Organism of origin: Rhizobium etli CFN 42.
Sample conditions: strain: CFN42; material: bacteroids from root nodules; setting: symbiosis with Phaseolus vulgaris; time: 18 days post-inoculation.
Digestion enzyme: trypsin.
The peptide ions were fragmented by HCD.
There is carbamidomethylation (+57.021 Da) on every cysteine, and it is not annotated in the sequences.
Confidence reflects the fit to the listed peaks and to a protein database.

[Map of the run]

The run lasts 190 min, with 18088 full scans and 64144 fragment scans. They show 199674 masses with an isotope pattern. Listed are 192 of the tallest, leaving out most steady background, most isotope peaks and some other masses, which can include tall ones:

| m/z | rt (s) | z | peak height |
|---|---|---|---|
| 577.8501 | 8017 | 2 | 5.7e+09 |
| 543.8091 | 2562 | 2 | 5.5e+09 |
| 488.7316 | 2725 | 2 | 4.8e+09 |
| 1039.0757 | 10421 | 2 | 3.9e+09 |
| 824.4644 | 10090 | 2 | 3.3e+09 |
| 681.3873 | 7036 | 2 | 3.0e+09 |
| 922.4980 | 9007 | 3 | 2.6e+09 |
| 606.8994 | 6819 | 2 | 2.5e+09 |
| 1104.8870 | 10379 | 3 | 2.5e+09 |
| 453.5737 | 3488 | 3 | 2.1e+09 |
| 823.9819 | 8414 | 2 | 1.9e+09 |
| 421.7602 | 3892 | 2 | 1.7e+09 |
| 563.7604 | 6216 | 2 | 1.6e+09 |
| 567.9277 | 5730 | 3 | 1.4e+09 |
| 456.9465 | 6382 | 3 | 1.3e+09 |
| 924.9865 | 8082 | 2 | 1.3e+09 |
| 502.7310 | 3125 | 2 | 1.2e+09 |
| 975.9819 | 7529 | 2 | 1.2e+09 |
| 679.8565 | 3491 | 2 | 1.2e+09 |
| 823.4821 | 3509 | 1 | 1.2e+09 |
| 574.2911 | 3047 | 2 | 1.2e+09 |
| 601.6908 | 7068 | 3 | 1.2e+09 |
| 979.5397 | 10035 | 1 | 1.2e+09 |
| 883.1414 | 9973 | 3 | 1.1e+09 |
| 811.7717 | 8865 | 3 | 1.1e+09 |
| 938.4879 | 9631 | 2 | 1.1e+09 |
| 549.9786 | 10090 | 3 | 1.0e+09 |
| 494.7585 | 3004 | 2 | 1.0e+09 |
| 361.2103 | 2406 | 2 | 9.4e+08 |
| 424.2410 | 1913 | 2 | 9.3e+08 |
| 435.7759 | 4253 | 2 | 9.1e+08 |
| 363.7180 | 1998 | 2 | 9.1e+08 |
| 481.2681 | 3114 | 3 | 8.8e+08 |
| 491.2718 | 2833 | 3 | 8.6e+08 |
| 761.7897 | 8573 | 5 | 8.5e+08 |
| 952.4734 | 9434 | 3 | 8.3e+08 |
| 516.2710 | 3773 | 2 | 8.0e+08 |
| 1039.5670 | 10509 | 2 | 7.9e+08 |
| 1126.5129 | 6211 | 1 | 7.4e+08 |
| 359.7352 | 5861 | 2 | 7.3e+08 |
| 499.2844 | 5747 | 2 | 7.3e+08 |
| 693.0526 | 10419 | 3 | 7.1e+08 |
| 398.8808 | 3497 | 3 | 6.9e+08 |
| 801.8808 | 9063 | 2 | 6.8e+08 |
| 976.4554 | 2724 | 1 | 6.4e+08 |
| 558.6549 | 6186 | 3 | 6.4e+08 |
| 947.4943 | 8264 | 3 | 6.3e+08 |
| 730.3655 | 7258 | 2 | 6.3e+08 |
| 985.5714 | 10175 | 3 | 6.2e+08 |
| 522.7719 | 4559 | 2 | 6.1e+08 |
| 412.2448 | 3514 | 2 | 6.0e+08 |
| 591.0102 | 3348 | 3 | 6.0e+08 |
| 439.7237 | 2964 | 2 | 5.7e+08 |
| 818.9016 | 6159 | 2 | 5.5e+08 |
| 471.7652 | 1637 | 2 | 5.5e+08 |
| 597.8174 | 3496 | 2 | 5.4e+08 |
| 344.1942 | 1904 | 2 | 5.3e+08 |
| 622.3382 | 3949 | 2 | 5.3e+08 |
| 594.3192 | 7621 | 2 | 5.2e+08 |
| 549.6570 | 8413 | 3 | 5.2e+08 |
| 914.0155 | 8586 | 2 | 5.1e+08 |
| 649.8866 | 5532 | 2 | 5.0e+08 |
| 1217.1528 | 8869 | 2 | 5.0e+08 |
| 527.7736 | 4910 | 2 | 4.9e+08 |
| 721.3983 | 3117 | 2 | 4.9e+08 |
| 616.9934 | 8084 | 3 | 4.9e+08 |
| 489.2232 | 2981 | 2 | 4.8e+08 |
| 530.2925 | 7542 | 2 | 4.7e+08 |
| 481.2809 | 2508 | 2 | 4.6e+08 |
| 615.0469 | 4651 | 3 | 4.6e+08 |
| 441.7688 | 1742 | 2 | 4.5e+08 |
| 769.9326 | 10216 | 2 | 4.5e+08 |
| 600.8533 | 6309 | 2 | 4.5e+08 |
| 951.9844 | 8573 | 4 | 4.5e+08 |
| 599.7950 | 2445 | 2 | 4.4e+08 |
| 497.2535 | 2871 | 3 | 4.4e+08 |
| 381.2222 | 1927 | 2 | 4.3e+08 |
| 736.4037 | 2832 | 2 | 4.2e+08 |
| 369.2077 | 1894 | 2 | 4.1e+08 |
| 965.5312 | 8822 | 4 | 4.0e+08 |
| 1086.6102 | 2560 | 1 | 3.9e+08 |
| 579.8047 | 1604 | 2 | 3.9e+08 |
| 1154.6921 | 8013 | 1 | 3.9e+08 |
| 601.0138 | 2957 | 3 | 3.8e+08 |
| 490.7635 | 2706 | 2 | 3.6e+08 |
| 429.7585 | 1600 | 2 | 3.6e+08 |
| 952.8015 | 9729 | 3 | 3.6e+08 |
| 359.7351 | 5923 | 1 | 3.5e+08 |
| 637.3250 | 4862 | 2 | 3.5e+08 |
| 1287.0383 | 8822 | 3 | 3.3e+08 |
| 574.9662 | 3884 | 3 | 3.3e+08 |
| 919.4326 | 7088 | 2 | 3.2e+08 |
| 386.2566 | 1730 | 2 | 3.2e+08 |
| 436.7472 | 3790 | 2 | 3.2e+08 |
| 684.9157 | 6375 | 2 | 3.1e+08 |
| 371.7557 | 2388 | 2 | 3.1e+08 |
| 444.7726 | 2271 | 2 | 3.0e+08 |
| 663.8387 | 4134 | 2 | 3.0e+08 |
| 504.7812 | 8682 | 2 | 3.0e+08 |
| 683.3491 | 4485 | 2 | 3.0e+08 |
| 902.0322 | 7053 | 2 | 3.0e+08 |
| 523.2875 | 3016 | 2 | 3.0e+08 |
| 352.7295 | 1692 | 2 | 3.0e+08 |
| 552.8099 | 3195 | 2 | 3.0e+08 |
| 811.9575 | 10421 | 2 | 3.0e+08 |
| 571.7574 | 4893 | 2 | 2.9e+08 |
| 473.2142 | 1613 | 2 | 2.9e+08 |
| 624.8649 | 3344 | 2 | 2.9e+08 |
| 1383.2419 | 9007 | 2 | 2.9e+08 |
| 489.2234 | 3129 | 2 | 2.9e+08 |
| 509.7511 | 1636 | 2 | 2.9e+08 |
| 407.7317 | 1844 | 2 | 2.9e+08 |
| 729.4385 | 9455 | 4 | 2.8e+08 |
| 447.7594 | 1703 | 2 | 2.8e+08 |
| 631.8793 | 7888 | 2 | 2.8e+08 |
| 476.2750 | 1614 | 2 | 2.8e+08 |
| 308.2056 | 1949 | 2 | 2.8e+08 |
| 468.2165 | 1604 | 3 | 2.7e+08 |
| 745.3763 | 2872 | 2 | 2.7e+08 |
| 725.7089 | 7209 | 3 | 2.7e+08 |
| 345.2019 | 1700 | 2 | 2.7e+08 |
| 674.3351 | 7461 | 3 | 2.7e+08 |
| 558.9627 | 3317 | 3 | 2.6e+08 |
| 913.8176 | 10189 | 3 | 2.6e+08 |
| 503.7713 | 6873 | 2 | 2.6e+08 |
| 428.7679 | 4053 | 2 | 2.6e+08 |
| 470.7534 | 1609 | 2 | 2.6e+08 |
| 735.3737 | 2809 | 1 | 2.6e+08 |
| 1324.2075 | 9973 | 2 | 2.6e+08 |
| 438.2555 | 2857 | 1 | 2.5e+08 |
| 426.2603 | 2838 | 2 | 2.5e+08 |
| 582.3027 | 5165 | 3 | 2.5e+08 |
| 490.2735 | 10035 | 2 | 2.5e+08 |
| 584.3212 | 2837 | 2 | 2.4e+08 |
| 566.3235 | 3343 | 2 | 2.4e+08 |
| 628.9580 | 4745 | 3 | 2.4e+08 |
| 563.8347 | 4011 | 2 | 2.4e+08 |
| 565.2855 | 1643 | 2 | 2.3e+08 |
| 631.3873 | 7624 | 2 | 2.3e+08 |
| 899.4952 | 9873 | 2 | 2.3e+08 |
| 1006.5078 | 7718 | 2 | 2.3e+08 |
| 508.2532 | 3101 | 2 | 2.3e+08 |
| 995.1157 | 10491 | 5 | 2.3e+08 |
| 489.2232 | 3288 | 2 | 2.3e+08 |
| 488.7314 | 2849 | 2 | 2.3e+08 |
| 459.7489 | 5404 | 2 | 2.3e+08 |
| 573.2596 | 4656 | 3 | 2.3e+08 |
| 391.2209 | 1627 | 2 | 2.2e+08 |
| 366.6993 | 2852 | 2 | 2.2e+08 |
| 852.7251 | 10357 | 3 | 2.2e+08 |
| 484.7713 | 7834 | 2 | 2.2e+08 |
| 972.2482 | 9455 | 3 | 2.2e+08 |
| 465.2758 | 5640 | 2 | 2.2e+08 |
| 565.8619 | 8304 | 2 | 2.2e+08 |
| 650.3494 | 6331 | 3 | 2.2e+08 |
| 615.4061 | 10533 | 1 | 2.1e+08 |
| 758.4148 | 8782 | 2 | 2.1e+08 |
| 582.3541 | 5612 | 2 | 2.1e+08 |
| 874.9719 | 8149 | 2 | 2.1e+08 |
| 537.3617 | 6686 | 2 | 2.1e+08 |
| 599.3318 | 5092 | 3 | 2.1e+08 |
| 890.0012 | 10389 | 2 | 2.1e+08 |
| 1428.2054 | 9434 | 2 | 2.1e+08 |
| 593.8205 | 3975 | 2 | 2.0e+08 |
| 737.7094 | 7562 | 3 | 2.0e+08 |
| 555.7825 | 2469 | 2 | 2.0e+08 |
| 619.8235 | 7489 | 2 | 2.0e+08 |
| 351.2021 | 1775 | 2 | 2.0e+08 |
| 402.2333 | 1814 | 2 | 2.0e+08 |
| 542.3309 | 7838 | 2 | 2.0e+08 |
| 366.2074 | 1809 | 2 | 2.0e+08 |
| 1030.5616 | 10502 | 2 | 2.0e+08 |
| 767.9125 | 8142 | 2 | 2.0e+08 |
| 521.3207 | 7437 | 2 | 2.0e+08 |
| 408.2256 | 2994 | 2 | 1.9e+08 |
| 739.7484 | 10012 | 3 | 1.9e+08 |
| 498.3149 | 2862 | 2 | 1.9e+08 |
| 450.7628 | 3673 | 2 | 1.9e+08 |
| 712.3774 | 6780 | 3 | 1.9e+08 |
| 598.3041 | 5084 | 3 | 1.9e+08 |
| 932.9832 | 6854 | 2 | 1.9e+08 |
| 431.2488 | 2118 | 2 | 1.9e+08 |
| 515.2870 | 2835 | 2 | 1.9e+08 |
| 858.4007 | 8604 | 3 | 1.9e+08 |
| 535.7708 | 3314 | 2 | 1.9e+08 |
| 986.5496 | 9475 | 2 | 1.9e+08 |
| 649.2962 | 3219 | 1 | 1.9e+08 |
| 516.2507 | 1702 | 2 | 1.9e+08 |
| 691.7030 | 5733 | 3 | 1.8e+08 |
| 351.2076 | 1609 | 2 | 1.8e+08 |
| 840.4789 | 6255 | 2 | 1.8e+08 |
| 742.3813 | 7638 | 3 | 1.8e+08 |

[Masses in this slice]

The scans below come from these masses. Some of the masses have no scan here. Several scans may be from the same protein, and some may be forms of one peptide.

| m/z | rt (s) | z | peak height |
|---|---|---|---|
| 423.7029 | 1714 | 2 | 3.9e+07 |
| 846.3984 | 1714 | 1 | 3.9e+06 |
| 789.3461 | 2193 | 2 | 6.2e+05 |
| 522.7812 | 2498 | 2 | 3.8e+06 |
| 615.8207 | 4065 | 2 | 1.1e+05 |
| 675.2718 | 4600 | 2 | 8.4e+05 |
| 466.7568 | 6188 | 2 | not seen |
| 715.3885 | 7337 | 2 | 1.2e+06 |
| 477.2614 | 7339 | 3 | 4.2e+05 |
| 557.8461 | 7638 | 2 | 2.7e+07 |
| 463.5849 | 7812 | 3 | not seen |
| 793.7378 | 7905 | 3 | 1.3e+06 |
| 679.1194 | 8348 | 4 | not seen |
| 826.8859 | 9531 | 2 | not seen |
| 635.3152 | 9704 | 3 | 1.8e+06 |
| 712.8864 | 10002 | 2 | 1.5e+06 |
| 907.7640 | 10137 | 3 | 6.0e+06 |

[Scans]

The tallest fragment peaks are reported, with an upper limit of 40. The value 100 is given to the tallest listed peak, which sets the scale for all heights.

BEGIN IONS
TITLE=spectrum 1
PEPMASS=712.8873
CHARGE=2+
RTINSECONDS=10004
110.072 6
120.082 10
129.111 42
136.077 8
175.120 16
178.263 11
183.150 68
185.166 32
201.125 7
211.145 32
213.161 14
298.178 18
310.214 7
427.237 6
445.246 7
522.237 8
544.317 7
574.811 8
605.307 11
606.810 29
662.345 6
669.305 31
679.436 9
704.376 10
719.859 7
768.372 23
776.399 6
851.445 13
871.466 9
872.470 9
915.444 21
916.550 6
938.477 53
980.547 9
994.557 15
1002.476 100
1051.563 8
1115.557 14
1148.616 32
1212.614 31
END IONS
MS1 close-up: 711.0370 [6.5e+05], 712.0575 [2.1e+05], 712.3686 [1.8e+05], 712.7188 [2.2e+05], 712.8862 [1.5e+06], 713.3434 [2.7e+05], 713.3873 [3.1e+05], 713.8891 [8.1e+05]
Shortlist:
#1 VLPISFVFEAM(ox)R, about even
#2 VIPISFVFEAM(ox)R, about even
Source protein: Hypothetical conserved protein (RHE_CH02912, Q2K656)
Fragment ions for the first candidate: 120.082 Imm-F, 175.120 y1, 183.150 internal LP-CO, 185.166 a2, 201.125 internal IS, 211.145 internal LP, 213.161 b2, 298.178 internal PIS, 310.214 b3, 445.246 internal PISF, 522.237 y4, 544.317 internal PISFV, 574.811 y10-CH4SO++, 605.307 y5-CH4SO, 606.810 y10++, 669.305 y5, 704.376 p-NH3++, 768.372 y6, 851.445 y7-CH4SO, 915.444 y7, 938.477 y8-CH4SO, 1002.476 y8, 1051.563 y9-CH4SO, 1115.557 y9, 1148.616 y10-CH4SO, 1212.614 y10

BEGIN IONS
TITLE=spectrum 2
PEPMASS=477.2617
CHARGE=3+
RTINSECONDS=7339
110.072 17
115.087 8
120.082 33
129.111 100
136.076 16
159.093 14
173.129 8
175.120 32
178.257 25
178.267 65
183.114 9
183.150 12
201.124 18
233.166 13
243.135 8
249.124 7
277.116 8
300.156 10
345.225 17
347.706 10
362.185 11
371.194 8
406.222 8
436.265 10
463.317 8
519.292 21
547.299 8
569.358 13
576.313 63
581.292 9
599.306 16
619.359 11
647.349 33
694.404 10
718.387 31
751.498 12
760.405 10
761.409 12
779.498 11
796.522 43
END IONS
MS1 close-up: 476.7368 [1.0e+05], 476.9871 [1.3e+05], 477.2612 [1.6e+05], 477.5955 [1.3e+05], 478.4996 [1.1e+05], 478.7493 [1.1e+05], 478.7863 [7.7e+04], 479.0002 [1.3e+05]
Shortlist:
#1 EVIADAIAAGGSSLR, highly likely
Source protein: Formamidopyrimidine-DNA glycosylase (mutM, Q2KDA9)
Fragment ions: 175.120 y1, 201.124 a2, 300.156 internal IAD, 371.194 internal IADA, 519.292 y5, 576.313 y6, 581.292 b6-H2O, 599.306 b6, 647.349 y7, 718.387 y8

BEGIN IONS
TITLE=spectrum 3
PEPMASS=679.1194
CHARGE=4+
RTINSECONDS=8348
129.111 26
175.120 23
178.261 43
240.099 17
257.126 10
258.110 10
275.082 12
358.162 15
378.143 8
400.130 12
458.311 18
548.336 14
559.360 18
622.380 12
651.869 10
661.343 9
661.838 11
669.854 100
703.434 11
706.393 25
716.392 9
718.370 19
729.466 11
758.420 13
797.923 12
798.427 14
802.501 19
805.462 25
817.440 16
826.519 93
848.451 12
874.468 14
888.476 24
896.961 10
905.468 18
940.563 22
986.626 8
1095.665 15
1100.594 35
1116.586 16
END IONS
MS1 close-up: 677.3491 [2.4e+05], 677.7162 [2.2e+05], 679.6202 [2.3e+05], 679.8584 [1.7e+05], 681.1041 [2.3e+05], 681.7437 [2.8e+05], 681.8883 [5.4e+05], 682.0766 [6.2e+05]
Shortlist:
#1 HLVNLEVVNTYEGTHDIHALIIGR, highly likely
Source protein: glutaryl-CoA dehydrogenase (ETF) (gcdH, Q2K0R4)
Fragment ions: 175.120 y1, 458.311 y4, 651.869 y12++, 706.393 b6, 716.392 y13++, 797.923 y14++, 798.427 y14++ M+1, 805.462 b7, 848.451 y15++, 896.961 y16-NH3++, 905.468 y16++

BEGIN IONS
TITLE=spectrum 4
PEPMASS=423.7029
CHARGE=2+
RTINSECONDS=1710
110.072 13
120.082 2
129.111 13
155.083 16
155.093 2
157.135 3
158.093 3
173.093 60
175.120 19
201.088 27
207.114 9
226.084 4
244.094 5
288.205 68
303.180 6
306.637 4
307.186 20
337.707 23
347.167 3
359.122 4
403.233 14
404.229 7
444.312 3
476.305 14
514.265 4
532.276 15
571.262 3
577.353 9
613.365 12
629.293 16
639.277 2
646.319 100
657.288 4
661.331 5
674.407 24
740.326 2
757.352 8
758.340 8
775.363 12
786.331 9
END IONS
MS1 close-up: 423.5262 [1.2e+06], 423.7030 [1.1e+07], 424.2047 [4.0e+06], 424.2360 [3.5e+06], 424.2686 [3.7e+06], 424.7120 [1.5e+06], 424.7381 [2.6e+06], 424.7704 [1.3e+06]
Shortlist:
#1 AENEDLR, almost certain
Source protein: Hypothetical conserved protein (RHE_PD00265, Q8KLF0)
Fragment ions: 158.093 y1-NH3, 173.093 a2, 175.120 y1, 201.088 b2, 226.084 internal EN-H2O, 244.094 internal EN, 288.205 y2, 359.122 internal NED, 403.233 y3, 514.265 y4-H2O, 532.276 y4, 629.293 y5-NH3, 646.319 y5, 757.352 y6-H2O, 758.340 y6-NH3, 775.363 y6

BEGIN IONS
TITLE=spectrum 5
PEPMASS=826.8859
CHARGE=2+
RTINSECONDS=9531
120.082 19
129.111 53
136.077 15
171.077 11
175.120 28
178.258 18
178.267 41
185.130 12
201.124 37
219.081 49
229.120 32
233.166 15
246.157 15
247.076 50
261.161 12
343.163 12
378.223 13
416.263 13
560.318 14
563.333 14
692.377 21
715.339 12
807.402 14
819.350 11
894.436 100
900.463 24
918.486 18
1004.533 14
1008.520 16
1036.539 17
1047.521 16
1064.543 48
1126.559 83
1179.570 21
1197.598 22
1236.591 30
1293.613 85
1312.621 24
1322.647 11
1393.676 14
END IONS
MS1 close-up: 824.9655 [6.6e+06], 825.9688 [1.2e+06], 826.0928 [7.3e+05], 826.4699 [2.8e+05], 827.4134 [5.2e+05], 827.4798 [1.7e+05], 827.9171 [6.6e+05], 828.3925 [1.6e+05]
Shortlist:
#1 DMLGGN(deam)GISDEFGIAR, almost certain
Source protein: glutaryl-CoA dehydrogenase (ETF) (gcdH, Q2K0R4)
Fragment ions: 120.082 Imm-F, 175.120 y1, 185.130 internal IA, 201.124 internal IS, 219.081 a2, 246.157 y2, 247.076 b2, 343.163 internal LGGN(deam), 416.263 y4, 563.333 y5, 692.377 y6, 807.402 y7, 894.436 y8, 1047.521 y10-NH3, 1064.543 y10, 1179.570 y11, 1236.591 y12, 1293.613 y13

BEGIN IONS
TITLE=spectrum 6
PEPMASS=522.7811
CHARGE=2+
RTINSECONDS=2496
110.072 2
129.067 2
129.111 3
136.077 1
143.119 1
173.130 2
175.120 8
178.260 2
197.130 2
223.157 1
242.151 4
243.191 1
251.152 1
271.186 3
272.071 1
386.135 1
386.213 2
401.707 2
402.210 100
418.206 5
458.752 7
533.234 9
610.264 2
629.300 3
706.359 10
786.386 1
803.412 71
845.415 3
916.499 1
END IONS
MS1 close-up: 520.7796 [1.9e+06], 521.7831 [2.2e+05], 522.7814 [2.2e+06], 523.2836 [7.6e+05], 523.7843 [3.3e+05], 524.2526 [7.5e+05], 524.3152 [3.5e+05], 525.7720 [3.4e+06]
Shortlist:
#1 QLPPM(ox)SSLR, highly likely
Source protein: DNA-binding transcriptional LysR family regulator (GGE46_006225, A0A7W6ZPG3)
Fragment ions: 175.120 y1, 242.151 b2, 402.210 y7++, 458.752 y8++, 629.300 internal PPM(ox)SSL, 706.359 y6, 786.386 y7-NH3, 803.412 y7, 916.499 y8

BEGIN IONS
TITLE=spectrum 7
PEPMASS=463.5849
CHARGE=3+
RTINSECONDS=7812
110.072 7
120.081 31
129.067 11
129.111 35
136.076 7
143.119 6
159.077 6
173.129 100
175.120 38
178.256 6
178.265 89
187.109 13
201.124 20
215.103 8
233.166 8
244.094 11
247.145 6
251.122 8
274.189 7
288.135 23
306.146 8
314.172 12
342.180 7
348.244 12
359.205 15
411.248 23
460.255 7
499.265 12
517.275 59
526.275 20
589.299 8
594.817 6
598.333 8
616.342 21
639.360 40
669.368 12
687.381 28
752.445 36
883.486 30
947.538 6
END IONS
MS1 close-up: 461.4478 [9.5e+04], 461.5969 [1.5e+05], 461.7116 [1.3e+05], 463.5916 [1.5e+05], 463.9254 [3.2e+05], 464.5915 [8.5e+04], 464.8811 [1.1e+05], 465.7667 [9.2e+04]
Shortlist:
#1 SLGTFMILDHVR, almost certain
Source protein: Aspartate/glutamate leucyltransferase (bpt, Q2KA31)
Fragment ions: 110.072 Imm-H, 120.081 Imm-F, 159.077 internal GT, 173.129 a2, 175.120 y1, 201.124 b2, 274.189 y2, 288.135 internal GTF-H2O, 306.146 internal GTF, 411.248 y3, 526.275 y4, 594.817 y10++, 639.360 y5, 752.445 y6, 883.486 y7

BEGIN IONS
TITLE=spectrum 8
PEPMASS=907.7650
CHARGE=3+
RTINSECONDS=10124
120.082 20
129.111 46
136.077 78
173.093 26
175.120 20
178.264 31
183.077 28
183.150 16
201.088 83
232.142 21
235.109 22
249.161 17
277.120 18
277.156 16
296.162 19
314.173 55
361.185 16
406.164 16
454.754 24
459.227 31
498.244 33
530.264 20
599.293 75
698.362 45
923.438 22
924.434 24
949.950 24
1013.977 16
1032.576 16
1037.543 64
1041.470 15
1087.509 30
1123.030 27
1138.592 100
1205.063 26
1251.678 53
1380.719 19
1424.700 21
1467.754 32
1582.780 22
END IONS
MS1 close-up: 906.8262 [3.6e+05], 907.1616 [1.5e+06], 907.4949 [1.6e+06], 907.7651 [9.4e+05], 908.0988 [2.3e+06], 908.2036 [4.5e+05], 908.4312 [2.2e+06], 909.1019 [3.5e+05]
Shortlist:
#1 EALYAFEEWDSELTEPIVTHEGR, almost certain
Source protein: Hypothetical conserved protein (RHE_CH02912, Q2K656)
Fragment ions: 120.082 Imm-F, 136.077 Imm-Y, 173.093 a2, 175.120 y1, 183.077 b2-H2O, 201.088 b2, 232.142 y2, 235.109 internal YA, 249.161 internal LY-CO, 277.120 internal FE, 277.156 internal LY, 296.162 b3-H2O, 314.173 b3, 361.185 y3, 406.164 internal FEE, 454.754 y8++, 459.227 b4-H2O, 498.244 y4, 530.264 b5-H2O, 599.293 y5, 698.362 y6, 1013.977 y17++, 1037.543 y9, 1087.509 y18++, 1123.030 y19++, 1138.592 y10, 1251.678 y11, 1380.719 y12, 1467.754 y13, 1582.780 y14

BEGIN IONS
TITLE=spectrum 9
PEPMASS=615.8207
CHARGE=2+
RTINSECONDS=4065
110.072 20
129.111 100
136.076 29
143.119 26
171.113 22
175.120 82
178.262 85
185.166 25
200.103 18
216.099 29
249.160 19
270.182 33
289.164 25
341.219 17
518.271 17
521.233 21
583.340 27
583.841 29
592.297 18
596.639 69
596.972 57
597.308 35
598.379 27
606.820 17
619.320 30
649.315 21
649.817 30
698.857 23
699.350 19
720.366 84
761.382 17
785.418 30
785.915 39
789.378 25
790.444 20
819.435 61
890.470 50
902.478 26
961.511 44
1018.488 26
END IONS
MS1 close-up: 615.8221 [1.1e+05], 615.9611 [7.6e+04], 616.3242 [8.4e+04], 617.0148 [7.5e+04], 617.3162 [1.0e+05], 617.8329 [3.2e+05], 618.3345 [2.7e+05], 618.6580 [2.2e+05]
Shortlist:
#1 LVEQLTNEER, highly likely
Source protein: glutaryl-CoA dehydrogenase (ETF) (gcdH, Q2K0R4)
Fragment ions: 175.120 y1, 185.166 a2, 583.340 b5, 606.820 p-H2O++, 761.382 y6, 1018.488 y8
Apparently also in the isolation window: GIVAAVTTTQGGR (2+, m/z 615.85): 171.113 b2, 270.182 b3, 289.164 y3, 341.219 b4, 518.271 y5, 619.320 y6, 720.366 y7, 819.435 y8, 890.470 y9, 961.511 y10

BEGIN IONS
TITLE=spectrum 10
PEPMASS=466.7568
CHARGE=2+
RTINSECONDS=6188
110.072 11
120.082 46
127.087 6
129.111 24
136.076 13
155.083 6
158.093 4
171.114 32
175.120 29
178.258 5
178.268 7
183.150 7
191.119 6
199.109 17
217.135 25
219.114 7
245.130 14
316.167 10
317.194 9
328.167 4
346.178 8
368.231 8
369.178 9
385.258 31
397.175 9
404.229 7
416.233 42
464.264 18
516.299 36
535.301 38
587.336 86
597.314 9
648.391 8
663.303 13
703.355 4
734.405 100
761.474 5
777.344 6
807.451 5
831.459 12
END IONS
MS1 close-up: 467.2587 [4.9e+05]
Shortlist:
#1 TPFAMPLR, almost certain
Source protein: Probable sugar ABC transporter, ATP-binding protein (RHE_CH02081, Q2K8H1)
Fragment ions: 120.082 Imm-F, 158.093 y1-NH3, 171.114 a2, 175.120 y1, 191.119 internal FA-CO, 199.109 b2, 217.135 internal PF-CO, 219.114 internal FA, 245.130 internal PF, 316.167 internal PFA, 328.167 b3-H2O, 346.178 b3, 368.231 y3-NH3, 385.258 y3, 416.233 y7++, 516.299 y4, 587.336 y5, 734.405 y6, 831.459 y7

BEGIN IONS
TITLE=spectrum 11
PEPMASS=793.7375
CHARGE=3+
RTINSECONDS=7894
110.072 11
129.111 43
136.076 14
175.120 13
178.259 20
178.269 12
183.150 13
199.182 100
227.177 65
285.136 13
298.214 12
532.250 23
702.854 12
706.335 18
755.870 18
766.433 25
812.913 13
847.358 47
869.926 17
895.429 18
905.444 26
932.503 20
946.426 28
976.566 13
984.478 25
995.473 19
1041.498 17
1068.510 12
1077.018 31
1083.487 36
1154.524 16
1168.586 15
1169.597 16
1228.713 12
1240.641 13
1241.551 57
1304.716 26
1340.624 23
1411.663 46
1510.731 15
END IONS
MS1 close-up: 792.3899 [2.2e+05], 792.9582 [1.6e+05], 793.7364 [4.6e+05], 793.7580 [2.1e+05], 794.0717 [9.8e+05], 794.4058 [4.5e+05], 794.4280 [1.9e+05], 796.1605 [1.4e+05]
Shortlist:
#1 LLANGTADLVAVSAHVAEDQNRD, almost certain
Source protein: Hypothetical conserved protein (RHE_CH02912, Q2K656)
Fragment ions: 110.072 Imm-H, 199.182 a2, 227.177 b2, 298.214 b3, 532.250 y4, 706.335 y13++, 755.870 y14++, 847.358 y7, 869.926 y16++, 905.444 y17++, 946.426 y8, 984.478 y19++, 1041.498 y20++, 1068.510 y21-NH3++, 1077.018 y21++, 1083.487 y9, 1154.524 y10, 1241.551 y11, 1340.624 y12, 1411.663 y13, 1510.731 y14

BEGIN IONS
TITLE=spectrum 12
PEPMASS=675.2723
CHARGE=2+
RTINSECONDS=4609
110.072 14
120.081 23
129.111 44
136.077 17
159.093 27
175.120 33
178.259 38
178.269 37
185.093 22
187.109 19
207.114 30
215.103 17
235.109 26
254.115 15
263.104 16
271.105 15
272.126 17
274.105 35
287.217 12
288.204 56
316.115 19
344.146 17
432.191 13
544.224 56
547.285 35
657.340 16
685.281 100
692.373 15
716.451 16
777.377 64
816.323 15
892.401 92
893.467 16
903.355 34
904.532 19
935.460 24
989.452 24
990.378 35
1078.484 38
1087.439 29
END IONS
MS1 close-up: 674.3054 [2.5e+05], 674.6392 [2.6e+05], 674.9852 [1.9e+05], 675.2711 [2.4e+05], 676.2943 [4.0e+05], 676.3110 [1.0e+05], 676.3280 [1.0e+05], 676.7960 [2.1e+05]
Shortlist:
#1 FDPSSMPESTHD, almost certain
Source protein: Aspartate/glutamate leucyltransferase (bpt, Q2KA31)
Fragment ions: 110.072 Imm-H, 120.081 Imm-F, 235.109 a2, 254.115 internal PSS-H2O, 263.104 b2, 271.105 y2, 272.126 internal PSS, 544.224 y10++, 685.281 y6, 816.323 y7, 903.355 y8, 1087.439 y10

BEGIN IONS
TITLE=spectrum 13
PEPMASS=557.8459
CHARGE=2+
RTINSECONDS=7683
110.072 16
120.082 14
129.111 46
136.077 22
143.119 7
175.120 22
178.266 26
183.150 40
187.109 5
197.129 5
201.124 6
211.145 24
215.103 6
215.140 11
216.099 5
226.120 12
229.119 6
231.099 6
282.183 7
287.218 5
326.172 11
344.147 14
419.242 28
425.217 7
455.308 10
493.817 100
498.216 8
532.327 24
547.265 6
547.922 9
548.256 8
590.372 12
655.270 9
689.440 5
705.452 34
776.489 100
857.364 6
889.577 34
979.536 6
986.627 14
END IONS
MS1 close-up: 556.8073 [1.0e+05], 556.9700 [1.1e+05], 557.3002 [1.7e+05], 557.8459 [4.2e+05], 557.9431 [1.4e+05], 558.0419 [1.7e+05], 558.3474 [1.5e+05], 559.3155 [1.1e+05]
Shortlist: unknown

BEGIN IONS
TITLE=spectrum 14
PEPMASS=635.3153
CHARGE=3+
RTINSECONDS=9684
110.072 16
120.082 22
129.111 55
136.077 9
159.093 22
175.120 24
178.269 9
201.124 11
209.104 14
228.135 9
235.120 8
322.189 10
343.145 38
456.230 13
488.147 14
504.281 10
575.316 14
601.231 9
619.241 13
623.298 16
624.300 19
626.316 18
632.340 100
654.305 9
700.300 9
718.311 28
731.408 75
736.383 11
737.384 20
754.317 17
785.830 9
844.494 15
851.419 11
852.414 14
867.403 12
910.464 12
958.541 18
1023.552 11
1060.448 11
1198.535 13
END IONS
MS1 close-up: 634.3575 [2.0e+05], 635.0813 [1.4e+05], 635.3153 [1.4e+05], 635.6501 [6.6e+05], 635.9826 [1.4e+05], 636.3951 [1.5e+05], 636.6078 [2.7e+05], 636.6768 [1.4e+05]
Shortlist:
#1 ECTDIVPMNIVGAVTER, almost certain
Source protein: Hypothetical conserved protein (RHE_CH02912, Q2K656)
Fragment ions: 175.120 y1, 201.124 internal VT, 228.135 internal NI, 343.145 internal PMN, 456.230 internal PMNI, 488.147 b4-H2O, 504.281 y4, 575.316 y5, 601.231 b5-H2O, 619.241 b5, 632.340 y6, 700.300 b6-H2O, 718.311 b6, 731.408 y7, 844.494 y8, 958.541 y9, 1060.448 b9

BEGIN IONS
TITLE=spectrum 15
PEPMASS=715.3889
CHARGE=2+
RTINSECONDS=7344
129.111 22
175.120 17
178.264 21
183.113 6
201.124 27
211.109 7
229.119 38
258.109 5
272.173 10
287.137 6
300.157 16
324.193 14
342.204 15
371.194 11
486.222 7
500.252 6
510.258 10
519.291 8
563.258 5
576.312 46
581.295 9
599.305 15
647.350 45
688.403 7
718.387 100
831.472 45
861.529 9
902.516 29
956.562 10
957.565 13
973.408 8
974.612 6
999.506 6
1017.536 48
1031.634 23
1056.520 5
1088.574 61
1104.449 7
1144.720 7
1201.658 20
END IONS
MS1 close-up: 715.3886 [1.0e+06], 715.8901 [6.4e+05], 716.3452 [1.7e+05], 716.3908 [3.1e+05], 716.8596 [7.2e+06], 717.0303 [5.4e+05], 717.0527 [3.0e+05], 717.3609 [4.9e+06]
Same neutral mass as scan 2, in a different charge state and at about the same time. Shared peaks include scan 2's b6, y1, y5, y6, y7 and y8.
Shortlist:
#1 EVIADAIAAGGSSLR, almost certain
Source protein: Formamidopyrimidine-DNA glycosylase (mutM, Q2KDA9)
Fragment ions: 175.120 y1, 201.124 a2, 211.109 b2-H2O, 229.119 b2, 258.109 internal ADA, 300.157 internal IAD, 324.193 b3-H2O, 342.204 b3, 371.194 internal IADA, 510.258 b5-H2O, 519.291 y5, 576.312 y6, 581.295 b6-H2O, 599.305 b6, 647.350 y7, 718.387 y8, 831.472 y9, 902.516 y10, 1017.536 y11, 1088.574 y12, 1201.658 y13

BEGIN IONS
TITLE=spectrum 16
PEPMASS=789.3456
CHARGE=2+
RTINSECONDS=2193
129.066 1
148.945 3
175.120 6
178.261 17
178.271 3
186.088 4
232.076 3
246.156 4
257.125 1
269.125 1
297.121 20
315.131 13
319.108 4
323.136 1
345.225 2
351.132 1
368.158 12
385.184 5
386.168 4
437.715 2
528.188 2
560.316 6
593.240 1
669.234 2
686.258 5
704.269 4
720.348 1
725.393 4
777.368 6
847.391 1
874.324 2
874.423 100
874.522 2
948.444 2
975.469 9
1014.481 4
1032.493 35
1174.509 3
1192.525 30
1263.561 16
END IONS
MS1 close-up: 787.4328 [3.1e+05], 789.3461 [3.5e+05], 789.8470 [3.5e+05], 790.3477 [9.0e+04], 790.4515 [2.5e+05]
Shortlist:
#1 EGQACGTPGCGGTVAR, almost certain
Source protein: Formamidopyrimidine-DNA glycosylase (mutM, Q2KDA9)
Fragment ions: 175.120 y1, 186.088 internal GQ, 232.076 internal AC, 246.156 y2, 257.125 internal GQA, 297.121 b3-H2O, 315.131 b3, 319.108 internal CGT, 345.225 y3, 368.158 b4-H2O, 386.168 b4, 437.715 y9++, 528.188 b5-H2O, 560.316 y6, 686.258 b7-H2O, 704.269 b7, 720.348 y7, 777.368 y8, 874.423 y9, 975.469 y10, 1014.481 y11-H2O, 1032.493 y11, 1174.509 y12-H2O, 1192.525 y12, 1263.561 y13

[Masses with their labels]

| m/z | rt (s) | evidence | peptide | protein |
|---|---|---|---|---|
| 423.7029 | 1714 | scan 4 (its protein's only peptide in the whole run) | AENEDLR | Hypothetical conserved protein (Q8KLF0) (rests on one peptide) |
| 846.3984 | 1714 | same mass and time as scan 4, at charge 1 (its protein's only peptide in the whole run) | AENEDLR | Hypothetical conserved protein (Q8KLF0) (rests on one peptide) |
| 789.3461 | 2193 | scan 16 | EGQACGTPGCGGTVAR | mutM |
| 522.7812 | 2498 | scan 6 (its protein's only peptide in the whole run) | QLPPM(ox)SSLR | DNA-binding transcriptional LysR family regulator (A0A7W6ZPG3) (rests on one peptide) |
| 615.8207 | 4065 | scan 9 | LVEQLTNEER | gcdH |
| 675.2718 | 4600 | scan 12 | FDPSSMPESTHD | bpt |
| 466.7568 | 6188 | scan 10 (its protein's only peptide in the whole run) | TPFAMPLR | Probable sugar ABC transporter, ATP-binding protein (Q2K8H1) (rests on one peptide) |
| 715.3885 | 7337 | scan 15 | EVIADAIAAGGSSLR | mutM |
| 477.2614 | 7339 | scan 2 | EVIADAIAAGGSSLR | mutM |
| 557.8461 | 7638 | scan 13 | unknown | - |
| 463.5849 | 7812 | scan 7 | SLGTFMILDHVR | bpt |
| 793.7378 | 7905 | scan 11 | LLANGTADLVAVSAHVAEDQNRD | Hypothetical conserved protein (Q2K656) |
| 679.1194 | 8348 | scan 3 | HLVNLEVVNTYEGTHDIHALIIGR | gcdH |
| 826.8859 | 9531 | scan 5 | DMLGGN(deam)GISDEFGIAR | gcdH |
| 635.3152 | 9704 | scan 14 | ECTDIVPMNIVGAVTER | Hypothetical conserved protein (Q2K656) |
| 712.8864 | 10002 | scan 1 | VLPISFVFEAM(ox)R (I or L uncertain) | Hypothetical conserved protein (Q2K656) |
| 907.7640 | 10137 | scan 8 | EALYAFEEWDSELTEPIVTHEGR | Hypothetical conserved protein (Q2K656) |

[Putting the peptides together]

- Scans 1, 8, 11 and 14: 4 peptides of Hypothetical conserved protein (RHE_CH02912, Q2K656). These scans cover residues 23-74 and 105-127 of its 127 residues.
- Scans 2, 15 and 16: 2 peptides of Formamidopyrimidine-DNA glycosylase (mutM, Q2KDA9). These scans cover residues 229-243 and 265-280 of its 296 residues.
- Scans 3, 5 and 9: 3 peptides of glutaryl-CoA dehydrogenase (ETF) (gcdH, Q2K0R4). These scans cover residues 16-25 and 346-385 of its 395 residues.
- Scans 7 and 12: 2 peptides of Aspartate/glutamate leucyltransferase (bpt, Q2KA31). These scans cover residues 194-205 and 247-258 of its 258 residues.